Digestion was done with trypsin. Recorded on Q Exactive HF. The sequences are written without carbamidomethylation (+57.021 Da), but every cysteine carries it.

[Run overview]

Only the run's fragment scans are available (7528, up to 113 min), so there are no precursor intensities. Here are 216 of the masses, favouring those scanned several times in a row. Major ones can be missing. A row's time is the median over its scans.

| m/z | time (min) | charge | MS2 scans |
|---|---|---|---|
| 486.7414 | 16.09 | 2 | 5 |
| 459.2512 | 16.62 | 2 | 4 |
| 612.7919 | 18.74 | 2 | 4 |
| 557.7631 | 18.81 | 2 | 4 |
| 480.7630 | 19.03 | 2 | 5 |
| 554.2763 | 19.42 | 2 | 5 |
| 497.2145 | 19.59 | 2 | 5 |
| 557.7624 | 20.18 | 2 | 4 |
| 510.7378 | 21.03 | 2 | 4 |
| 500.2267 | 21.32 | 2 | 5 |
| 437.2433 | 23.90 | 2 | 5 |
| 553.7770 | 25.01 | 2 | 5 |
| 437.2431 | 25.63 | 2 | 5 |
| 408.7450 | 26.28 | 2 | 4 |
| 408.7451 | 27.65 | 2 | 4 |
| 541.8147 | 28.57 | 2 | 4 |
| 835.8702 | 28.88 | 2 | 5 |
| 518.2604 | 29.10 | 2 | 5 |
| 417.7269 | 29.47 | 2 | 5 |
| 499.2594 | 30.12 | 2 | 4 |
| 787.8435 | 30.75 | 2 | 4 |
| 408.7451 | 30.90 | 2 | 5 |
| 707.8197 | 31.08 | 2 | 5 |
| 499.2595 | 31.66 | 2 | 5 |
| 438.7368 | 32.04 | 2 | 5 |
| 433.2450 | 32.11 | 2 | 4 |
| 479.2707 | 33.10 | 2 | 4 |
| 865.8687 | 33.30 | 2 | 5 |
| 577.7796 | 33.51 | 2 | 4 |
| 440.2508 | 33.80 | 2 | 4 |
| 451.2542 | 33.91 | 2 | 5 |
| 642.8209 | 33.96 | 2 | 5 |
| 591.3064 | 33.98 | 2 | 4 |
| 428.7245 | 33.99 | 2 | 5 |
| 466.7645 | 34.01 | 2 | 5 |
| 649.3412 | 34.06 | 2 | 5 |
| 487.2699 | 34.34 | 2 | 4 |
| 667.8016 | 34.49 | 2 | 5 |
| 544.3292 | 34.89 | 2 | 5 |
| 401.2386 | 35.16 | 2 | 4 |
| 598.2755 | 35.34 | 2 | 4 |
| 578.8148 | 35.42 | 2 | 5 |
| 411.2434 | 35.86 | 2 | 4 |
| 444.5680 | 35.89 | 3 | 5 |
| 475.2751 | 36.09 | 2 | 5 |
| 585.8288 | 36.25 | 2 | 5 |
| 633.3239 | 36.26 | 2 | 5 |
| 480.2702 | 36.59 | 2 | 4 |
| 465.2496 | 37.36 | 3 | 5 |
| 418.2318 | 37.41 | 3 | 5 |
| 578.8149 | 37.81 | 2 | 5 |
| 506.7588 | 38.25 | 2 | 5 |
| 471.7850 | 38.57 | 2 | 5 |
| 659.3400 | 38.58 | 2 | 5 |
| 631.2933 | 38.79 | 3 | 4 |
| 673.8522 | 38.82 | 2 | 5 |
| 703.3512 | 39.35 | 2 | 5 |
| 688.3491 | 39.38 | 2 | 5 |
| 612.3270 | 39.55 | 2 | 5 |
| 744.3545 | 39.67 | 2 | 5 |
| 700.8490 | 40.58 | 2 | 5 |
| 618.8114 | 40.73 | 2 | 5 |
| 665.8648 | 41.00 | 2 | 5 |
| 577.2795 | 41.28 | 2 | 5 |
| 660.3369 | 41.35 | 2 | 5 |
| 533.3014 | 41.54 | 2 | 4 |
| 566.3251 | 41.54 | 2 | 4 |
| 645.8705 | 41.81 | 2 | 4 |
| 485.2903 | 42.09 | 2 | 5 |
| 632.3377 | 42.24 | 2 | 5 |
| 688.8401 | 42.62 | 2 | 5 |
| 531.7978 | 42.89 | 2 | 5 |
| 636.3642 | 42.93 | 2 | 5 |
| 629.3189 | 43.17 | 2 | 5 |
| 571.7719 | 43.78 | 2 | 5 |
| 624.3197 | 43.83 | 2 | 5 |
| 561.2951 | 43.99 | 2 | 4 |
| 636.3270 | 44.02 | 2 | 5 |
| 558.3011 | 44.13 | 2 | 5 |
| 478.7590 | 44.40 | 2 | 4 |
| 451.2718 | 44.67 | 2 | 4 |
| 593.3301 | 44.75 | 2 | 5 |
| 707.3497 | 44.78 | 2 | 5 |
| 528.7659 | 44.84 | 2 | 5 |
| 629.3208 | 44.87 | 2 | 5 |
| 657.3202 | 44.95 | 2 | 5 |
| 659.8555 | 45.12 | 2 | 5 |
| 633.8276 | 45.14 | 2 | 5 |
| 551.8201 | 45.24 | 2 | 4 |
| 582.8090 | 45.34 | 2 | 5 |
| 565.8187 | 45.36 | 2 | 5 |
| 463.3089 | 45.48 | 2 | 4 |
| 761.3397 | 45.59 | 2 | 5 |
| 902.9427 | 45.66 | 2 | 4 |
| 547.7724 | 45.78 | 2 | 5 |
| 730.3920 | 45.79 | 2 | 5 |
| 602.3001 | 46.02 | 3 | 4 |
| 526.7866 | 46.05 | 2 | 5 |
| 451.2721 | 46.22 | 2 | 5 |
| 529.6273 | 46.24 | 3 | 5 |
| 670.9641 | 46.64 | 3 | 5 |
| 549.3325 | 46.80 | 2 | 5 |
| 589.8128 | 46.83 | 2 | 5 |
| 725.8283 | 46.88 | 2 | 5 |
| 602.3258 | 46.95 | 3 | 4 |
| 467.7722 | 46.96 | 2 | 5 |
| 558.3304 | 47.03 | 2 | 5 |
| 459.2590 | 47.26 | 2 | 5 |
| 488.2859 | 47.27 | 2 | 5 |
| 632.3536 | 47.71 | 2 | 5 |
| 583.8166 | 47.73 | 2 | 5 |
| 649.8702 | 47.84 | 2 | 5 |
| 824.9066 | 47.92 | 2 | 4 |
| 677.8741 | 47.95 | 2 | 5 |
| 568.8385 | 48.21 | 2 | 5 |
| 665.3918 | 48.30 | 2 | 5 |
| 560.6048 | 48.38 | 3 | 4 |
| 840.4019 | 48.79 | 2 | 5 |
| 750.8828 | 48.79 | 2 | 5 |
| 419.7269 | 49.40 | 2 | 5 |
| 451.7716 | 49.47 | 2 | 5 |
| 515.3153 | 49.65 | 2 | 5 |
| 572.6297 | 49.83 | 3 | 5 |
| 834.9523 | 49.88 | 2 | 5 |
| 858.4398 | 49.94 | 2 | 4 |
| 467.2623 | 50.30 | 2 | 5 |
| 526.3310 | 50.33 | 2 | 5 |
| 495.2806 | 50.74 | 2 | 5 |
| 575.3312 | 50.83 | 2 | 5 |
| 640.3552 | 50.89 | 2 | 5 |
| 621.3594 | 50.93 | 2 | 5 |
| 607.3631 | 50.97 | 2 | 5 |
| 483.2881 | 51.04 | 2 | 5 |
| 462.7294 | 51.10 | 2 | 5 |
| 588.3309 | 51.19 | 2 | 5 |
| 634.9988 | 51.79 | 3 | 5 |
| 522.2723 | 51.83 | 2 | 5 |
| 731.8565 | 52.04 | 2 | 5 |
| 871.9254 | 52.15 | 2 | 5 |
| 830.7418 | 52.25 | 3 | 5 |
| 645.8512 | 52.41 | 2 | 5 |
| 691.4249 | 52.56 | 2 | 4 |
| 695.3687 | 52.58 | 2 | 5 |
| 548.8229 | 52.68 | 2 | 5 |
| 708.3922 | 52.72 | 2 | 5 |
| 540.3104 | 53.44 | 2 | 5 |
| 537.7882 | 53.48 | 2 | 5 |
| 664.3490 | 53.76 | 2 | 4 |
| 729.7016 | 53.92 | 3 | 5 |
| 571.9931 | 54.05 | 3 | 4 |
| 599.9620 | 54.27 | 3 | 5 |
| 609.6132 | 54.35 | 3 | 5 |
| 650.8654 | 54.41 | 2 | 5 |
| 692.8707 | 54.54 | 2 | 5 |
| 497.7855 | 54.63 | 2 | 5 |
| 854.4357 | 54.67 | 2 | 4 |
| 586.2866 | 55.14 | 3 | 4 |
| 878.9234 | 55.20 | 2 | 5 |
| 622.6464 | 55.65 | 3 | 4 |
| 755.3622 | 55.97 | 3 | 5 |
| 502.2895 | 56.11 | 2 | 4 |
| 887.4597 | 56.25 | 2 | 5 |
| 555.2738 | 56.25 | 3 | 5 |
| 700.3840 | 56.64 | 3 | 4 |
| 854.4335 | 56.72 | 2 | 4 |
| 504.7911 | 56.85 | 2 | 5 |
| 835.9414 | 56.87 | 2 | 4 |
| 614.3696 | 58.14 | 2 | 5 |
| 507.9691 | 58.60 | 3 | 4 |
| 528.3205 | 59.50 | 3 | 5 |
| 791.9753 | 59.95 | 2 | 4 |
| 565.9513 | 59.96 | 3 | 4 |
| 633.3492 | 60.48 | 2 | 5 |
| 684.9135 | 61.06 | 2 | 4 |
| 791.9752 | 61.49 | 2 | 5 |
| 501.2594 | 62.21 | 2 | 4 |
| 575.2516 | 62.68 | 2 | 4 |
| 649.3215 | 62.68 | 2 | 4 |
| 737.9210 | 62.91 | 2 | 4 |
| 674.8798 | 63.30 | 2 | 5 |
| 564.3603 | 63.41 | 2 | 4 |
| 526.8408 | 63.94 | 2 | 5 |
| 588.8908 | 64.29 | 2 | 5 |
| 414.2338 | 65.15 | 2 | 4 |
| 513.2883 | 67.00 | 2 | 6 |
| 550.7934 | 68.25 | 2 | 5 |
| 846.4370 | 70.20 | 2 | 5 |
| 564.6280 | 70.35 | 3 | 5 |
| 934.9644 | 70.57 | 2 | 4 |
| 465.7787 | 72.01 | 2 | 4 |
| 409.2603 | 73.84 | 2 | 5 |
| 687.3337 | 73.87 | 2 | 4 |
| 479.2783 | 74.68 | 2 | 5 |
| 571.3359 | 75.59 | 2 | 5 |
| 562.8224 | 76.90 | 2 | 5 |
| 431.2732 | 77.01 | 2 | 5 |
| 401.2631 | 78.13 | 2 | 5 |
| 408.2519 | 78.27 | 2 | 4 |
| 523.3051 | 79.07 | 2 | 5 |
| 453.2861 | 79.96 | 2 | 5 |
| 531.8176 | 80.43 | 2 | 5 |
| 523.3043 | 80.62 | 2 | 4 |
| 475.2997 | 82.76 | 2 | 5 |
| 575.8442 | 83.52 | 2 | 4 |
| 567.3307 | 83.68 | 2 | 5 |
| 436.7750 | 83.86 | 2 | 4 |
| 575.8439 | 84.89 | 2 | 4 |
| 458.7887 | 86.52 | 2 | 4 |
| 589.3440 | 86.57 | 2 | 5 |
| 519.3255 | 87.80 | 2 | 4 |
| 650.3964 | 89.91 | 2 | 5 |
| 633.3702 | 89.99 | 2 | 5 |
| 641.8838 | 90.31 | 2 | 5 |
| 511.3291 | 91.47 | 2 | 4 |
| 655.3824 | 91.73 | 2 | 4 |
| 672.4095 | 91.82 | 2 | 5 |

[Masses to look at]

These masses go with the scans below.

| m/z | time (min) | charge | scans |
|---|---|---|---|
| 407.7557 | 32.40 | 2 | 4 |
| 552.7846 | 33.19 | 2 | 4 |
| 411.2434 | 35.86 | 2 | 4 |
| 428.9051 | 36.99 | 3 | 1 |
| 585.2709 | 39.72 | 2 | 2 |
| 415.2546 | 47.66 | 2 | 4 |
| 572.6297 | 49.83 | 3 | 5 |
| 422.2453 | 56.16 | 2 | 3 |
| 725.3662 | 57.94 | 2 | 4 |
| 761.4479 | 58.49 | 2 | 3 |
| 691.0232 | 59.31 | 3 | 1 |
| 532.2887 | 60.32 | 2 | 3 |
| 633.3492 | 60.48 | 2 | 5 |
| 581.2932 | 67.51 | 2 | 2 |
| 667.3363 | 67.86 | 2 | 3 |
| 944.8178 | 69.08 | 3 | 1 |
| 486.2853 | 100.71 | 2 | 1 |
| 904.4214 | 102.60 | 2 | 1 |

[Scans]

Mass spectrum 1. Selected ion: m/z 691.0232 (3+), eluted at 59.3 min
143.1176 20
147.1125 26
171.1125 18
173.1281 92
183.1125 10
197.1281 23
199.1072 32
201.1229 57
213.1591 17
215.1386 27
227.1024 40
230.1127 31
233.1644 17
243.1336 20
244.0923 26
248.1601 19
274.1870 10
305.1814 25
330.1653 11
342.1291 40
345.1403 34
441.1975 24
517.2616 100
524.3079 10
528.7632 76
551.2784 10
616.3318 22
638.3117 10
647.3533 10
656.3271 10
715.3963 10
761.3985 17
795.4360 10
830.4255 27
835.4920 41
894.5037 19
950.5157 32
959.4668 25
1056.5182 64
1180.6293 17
Suggested sequence: VASESISLEVPEDVVPDSAK (fairly confident)
Peaks accounted for: 147.1125 is y1, 305.1814 is y3, 517.2616 is y5, 616.3318 is y6, 715.3963 is y7, 830.4255 is y8, 959.4668 is y9, 1056.5182 is y10, 528.7632 is y10(2+), 171.1125 is b2, 201.1229 is y2-NH3, 656.3271 is b7-H2O, 143.1176 is a2, 197.1281 is int(VP), 199.1072 is int(PE-CO), 215.1386 is int(LE-CO), 227.1024 is int(PE), 243.1336 is int(LE), 330.1653 is int(ESI), 342.1291 is int(PED), 441.1975 is int(VPED)

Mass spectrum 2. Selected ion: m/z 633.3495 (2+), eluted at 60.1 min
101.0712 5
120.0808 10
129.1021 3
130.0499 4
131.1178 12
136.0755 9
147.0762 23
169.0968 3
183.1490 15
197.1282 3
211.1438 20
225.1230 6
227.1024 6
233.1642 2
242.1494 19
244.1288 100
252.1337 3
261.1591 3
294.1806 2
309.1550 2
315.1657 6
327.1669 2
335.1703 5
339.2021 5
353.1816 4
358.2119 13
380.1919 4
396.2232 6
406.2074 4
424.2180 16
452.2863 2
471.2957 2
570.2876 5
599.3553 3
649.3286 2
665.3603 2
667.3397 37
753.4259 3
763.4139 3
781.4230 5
Suggested sequence: none found

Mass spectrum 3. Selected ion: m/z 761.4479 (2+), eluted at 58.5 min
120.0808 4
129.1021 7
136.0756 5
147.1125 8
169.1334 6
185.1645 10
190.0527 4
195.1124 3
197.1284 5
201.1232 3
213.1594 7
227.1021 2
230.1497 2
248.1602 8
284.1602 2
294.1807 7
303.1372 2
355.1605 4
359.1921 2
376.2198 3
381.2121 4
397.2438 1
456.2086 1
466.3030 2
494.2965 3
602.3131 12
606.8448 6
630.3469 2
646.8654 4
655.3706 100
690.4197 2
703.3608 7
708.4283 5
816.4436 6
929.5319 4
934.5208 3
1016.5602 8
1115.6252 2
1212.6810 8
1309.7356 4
Suggested sequence: VLPPVSILTPEQTK (confident)
Peaks accounted for: 147.1125 is y1, 248.1602 is y2, 376.2198 is y3, 602.3131 is y5, 703.3608 is y6, 816.4436 is y7, 929.5319 is y8, 1016.5602 is y9, 1115.6252 is y10, 1212.6810 is y11, 606.8448 is y11(2+), 1309.7356 is y12, 655.3706 is y12(2+), 213.1594 is b2, 129.1021 is y1-H2O, 230.1497 is y2-H2O, 359.1921 is y3-NH3, 185.1645 is a2, 169.1334 is int(PV-CO), 195.1124 is int(PP), 197.1284 is int(PV), 201.1232 is int(SI), 227.1021 is int(PE), 284.1602 is int(PVS), 294.1807 is int(PPV), 355.1605 is int(PEQ), 381.2121 is int(PPVS), 397.2438 is int(PVSI), 456.2086 is int(TPEQ), 494.2965 is int(PPVSI)

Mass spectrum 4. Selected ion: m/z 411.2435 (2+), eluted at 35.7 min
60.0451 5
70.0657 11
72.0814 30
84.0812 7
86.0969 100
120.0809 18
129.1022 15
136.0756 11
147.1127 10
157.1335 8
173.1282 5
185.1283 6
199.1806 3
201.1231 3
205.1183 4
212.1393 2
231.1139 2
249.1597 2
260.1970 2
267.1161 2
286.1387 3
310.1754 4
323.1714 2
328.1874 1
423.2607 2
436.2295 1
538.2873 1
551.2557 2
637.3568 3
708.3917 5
Suggested sequence: LAVDYLK (doubtful); IAVDYLK (doubtful); LAVDYIK (doubtful)
I/L variants: identical fragment masses.
Peaks accounted for (best match): 147.1127 is y1, 260.1970 is y2, 423.2607 is y3, 538.2873 is y4, 637.3568 is y5, 708.3917 is y6, 185.1283 is b2, 129.1022 is y1-H2O, 310.1754 is y5-H2O(2+), 157.1335 is a2, 286.1387 is int(AVD), 72.0814 is Imm-V, 84.0812 is Imm-K-NH3, 86.0969 is Imm-L/I, 136.0756 is Imm-Y

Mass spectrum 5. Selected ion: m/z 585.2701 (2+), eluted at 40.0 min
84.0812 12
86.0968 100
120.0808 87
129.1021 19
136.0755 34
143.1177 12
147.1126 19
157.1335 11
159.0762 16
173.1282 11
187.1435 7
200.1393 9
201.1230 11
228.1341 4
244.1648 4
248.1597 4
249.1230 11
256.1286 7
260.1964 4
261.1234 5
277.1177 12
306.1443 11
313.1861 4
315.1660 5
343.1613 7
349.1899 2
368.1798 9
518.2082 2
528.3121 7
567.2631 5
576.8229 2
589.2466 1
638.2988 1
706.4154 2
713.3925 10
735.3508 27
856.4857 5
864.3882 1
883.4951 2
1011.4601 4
Suggested sequence: SAFEPASMMAK (confident)
Peaks accounted for: 147.1126 is y1, 349.1899 is y3, 567.2631 is y5, 638.2988 is y6, 735.3508 is y7, 368.1798 is y7(2+), 864.3882 is y8, 1011.4601 is y9, 159.0762 is b2, 306.1443 is b3, 129.1021 is y1-H2O, 200.1393 is y2-H2O, 201.1230 is y2-NH3, 256.1286 is int(PAS), 518.2082 is int(PASMM), 589.2466 is int(PASMMA), 84.0812 is Imm-K-NH3, 120.0808 is Imm-F

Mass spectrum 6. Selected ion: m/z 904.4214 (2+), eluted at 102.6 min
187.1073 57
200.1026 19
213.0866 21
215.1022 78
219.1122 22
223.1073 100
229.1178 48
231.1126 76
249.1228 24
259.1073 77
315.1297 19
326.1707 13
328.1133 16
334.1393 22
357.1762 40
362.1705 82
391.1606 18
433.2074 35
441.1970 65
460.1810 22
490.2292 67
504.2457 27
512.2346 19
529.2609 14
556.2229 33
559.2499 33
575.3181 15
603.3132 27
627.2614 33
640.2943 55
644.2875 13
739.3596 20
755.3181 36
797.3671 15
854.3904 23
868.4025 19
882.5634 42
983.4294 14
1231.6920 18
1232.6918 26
Suggested sequence: DVFAGIDPDLDAQVEFG (fairly confident)
Peaks accounted for: 223.1073 is y2, 215.1022 is b2, 362.1705 is b3, 433.2074 is b4, 490.2292 is b5, 603.3132 is b6, 334.1393 is y3-H2O, 187.1073 is a2, 575.3181 is a6, 315.1297 is int(DAQ), 326.1707 is int(IDP), 328.1133 is int(DPD), 357.1762 is int(QVE), 441.1970 is int(IDPD), 504.2457 is int(QVEF), 512.2346 is int(PDLDA), 640.2943 is int(PDLDAQ)

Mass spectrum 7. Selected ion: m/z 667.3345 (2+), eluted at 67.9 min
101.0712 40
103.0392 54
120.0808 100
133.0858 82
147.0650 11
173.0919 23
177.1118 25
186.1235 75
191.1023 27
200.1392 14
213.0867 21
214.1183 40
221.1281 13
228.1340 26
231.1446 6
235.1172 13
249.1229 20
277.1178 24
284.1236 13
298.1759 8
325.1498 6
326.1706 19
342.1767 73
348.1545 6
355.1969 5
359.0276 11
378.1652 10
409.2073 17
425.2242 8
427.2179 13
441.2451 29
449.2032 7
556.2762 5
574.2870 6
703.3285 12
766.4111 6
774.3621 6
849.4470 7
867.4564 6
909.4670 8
Suggested sequence: NVQVPDITFEAT (confident)
Peaks accounted for: 191.1023 is y2, 214.1183 is b2, 342.1767 is b3, 441.2451 is b4, 766.4111 is b7, 867.4564 is b8, 173.0919 is y2-H2O, 449.2032 is y4-H2O, 325.1498 is b3-NH3, 849.4470 is b8-H2O, 186.1235 is a2, 200.1392 is int(VQ-CO), 213.0867 is int(PD), 221.1281 is int(TF-CO), 228.1340 is int(VQ), 249.1229 is int(TF), 277.1178 is int(FE), 326.1706 is int(PDI), 348.1545 is int(FEA), 378.1652 is int(TFE), 427.2179 is int(PDIT), 574.2870 is int(PDITF), 703.3285 is int(PDITFE), 101.0712 is Imm-Q, 120.0808 is Imm-F

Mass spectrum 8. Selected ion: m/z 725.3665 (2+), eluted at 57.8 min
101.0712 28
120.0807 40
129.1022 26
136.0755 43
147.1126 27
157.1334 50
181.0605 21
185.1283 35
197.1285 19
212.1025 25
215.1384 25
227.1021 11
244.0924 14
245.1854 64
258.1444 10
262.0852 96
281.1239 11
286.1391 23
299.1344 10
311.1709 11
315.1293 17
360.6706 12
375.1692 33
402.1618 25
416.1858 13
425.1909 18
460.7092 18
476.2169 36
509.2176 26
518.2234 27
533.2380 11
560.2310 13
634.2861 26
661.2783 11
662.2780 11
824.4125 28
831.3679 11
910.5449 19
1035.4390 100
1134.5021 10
Suggested sequence: NM[+15.9949]ITGTSQADVAIL (confident)
Peaks accounted for: 245.1854 is y2, 262.0852 is b2, 375.1692 is b3, 476.2169 is b4, 533.2380 is b5, 634.2861 is b6, 1035.4390 is b10, 1134.5021 is b11, 311.1709 is b3-CH4SO, 831.3679 is b8-H2O, 286.1391 is int(ADV), 315.1293 is int(QAD), 402.1618 is int(SQAD), 101.0712 is Imm-Q

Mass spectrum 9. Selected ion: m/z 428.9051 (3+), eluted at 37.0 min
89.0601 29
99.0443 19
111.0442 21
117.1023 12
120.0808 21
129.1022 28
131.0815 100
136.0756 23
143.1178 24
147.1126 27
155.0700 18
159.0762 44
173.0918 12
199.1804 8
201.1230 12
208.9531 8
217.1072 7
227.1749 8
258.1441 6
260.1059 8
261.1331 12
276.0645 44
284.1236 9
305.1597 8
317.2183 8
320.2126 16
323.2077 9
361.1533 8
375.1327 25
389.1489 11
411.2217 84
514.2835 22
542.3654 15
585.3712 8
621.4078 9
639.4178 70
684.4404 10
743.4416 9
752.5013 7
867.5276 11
Suggested sequence: not identified

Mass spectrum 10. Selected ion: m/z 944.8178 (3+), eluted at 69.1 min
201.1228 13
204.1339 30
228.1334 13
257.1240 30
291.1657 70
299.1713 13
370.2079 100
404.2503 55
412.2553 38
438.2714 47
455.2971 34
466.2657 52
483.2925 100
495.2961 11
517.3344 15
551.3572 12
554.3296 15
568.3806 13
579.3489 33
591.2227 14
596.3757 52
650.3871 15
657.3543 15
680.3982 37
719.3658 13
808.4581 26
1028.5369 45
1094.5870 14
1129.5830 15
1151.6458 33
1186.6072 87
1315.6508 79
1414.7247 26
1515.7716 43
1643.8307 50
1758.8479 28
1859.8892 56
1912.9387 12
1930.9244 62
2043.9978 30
Suggested sequence: no reliable match

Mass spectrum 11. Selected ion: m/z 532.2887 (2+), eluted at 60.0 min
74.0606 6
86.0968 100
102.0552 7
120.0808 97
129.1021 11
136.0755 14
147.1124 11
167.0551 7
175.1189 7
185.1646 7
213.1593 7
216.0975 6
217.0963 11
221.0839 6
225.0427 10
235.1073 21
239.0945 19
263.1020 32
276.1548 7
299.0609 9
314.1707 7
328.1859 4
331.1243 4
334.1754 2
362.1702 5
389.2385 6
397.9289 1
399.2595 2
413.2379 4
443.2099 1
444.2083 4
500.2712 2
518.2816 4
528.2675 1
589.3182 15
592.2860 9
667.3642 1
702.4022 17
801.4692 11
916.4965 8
Suggested sequence: FDVLAEIEK (confident)
Peaks accounted for: 147.1124 is y1, 276.1548 is y2, 389.2385 is y3, 518.2816 is y4, 589.3182 is y5, 702.4022 is y6, 801.4692 is y7, 916.4965 is y8, 263.1020 is b2, 362.1702 is b3, 129.1021 is y1-H2O, 500.2712 is y4-H2O, 235.1073 is a2, 334.1754 is a3, 185.1646 is int(VL-CO), 213.1593 is int(VL), 314.1707 is int(LAE), 328.1859 is int(DVL), 413.2379 is int(VLAE), 443.2099 is int(AEIE), 86.0968 is Imm-L/I, 102.0552 is Imm-E, 120.0808 is Imm-F

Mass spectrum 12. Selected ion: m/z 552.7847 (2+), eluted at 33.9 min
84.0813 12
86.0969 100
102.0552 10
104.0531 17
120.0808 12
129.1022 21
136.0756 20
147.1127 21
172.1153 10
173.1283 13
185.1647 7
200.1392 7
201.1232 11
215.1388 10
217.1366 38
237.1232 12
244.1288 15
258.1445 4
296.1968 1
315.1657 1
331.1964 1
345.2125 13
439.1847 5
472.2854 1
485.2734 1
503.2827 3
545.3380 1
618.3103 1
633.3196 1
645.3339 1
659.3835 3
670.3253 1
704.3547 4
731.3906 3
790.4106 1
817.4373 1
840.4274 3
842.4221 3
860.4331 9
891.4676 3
Suggested sequence: MLELDGTPTK (confident)
Peaks accounted for: 147.1127 is y1, 345.2125 is y3, 503.2827 is y5, 618.3103 is y6, 731.3906 is y7, 860.4331 is y8, 129.1022 is y1-H2O, 485.2734 is y5-H2O, 842.4221 is y8-H2O, 217.1366 is a2, 84.0813 is Imm-K-NH3, 86.0969 is Imm-L/I, 102.0552 is Imm-E, 104.0531 is Imm-M

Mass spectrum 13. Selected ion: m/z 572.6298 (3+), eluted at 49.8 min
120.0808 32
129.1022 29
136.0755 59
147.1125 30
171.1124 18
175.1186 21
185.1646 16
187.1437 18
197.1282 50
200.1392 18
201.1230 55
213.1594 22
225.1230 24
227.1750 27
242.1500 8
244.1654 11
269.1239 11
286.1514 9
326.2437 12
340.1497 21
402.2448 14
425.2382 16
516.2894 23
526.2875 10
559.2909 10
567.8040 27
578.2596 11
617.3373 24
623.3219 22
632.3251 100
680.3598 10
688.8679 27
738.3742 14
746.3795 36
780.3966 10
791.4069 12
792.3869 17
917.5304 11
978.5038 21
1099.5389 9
Suggested sequence: [-17.0265]-QLDIERPTYTNLNR (confident)
Peaks accounted for: 175.1186 is y1, 402.2448 is y3, 516.2894 is y4, 617.3373 is y5, 780.3966 is y6, 978.5038 is y8, 567.8040 is y9(2+), 632.3251 is y10(2+), 688.8679 is y11(2+), 746.3795 is y12(2+), 225.1230 is b2, 340.1497 is b3, 738.3742 is b6, 1099.5389 is b9, 559.2909 is y9-NH3(2+), 623.3219 is y10-H2O(2+), 680.3598 is y11-NH3(2+), 197.1282 is a2, 286.1514 is int(ER), 136.0755 is Imm-Y

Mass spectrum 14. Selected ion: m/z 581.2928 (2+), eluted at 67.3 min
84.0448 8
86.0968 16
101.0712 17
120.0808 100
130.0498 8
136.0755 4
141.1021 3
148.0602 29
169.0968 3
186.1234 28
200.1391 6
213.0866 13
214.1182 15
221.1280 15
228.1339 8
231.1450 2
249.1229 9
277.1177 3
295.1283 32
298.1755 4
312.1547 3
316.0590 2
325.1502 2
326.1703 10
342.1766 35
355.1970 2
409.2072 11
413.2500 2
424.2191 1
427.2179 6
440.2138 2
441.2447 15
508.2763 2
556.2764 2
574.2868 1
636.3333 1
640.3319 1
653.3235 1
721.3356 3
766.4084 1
Compared with scan 7, this peptide measures about 172.08 Da lighter. The peaks in common include scan 7's b2, b3, b4 and b7.
Suggested sequence: NVQVPDITFE (confident)
Peaks accounted for: 148.0602 is y1, 295.1283 is y2, 721.3356 is y6, 214.1182 is b2, 342.1766 is b3, 441.2447 is b4, 653.3235 is b6, 766.4084 is b7, 130.0498 is y1-H2O, 277.1177 is y2-H2O, 325.1502 is b3-NH3, 424.2191 is b4-NH3, 186.1234 is a2, 413.2500 is a4, 200.1391 is int(VQ-CO), 213.0866 is int(PD), 221.1280 is int(TF-CO), 228.1339 is int(VQ), 249.1229 is int(TF), 312.1547 is int(VPD), 326.1703 is int(PDI), 427.2179 is int(PDIT), 440.2138 is int(QVPD), 574.2868 is int(PDITF), 84.0448 is Imm-E-H2O, 86.0968 is Imm-L/I, 101.0712 is Imm-Q, 120.0808 is Imm-F

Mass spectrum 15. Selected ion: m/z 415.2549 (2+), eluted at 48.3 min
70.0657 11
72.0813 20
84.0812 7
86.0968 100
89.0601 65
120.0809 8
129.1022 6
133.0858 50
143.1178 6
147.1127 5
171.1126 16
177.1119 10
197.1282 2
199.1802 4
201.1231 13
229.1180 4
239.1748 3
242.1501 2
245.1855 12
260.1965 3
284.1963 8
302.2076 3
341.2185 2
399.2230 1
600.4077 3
Suggested sequence: unknown

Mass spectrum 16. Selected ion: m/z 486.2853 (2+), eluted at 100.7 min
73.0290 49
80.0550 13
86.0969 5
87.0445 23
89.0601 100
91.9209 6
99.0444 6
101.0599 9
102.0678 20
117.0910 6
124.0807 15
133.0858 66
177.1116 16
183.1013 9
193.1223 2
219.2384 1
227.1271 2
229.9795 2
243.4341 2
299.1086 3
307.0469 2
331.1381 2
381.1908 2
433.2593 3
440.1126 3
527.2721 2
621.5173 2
Suggested sequence: unidentified

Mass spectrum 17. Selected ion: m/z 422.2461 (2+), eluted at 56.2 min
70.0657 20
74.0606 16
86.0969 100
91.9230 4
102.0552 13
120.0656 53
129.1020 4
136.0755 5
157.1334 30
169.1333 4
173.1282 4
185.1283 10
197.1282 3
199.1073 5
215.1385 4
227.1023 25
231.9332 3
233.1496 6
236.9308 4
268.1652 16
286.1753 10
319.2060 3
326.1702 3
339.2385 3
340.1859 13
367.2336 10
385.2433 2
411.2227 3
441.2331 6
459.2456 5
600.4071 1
Suggested sequence: ALTVPELT (confident)
Peaks accounted for: 120.0656 is y1, 233.1496 is y2, 459.2456 is y4, 185.1283 is b2, 286.1753 is b3, 385.2433 is b4, 102.0552 is y1-H2O, 215.1385 is y2-H2O, 441.2331 is y4-H2O, 268.1652 is b3-H2O, 367.2336 is b4-H2O, 157.1334 is a2, 169.1333 is int(VP-CO), 197.1282 is int(VP), 199.1073 is int(PE-CO), 227.1023 is int(PE), 326.1702 is int(VPE), 340.1859 is int(PEL), 70.0657 is Imm-P, 74.0606 is Imm-T, 86.0969 is Imm-L/I

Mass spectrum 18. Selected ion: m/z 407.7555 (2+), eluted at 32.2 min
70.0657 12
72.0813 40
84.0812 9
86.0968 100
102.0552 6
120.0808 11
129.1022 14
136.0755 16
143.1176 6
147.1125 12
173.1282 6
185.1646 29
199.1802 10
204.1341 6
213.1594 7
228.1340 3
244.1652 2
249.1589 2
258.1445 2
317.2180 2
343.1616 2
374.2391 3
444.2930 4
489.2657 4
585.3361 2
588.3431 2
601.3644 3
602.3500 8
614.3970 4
Suggested sequence: VILN[+0.9840]GLGK (confident)
Peaks accounted for: 147.1125 is y1, 204.1341 is y2, 317.2180 is y3, 374.2391 is y4, 489.2657 is y5, 602.3500 is y6, 213.1594 is b2, 129.1022 is y1-H2O, 185.1646 is a2, 228.1340 is int(GLG), 343.1616 is int(N[+0.9840]GLG), 72.0813 is Imm-V, 84.0812 is Imm-K-NH3, 86.0968 is Imm-L/I

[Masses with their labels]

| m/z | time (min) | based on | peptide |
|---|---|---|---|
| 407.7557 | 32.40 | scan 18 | VILN[+0.9840]GLGK |
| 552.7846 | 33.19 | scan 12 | MLELDGTPTK |
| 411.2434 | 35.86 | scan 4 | LAVDYLK (I or L uncertain) |
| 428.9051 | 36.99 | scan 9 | unknown |
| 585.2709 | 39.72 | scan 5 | SAFEPASMMAK |
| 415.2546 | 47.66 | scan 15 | unknown |
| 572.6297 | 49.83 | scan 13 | [-17.0265]-QLDIERPTYTNLNR |
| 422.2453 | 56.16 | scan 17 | ALTVPELT |
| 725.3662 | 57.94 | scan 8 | NM[+15.9949]ITGTSQADVAIL |
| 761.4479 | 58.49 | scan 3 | VLPPVSILTPEQTK |
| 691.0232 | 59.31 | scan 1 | VASESISLEVPEDVVPDSAK |
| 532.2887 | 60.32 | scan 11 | FDVLAEIEK |
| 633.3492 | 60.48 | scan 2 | unknown |
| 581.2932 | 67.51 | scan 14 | NVQVPDITFE |
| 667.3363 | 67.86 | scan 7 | NVQVPDITFEAT |
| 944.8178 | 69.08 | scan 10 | unknown |
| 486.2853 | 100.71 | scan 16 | unknown |
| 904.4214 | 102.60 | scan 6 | DVFAGIDPDLDAQVEFG |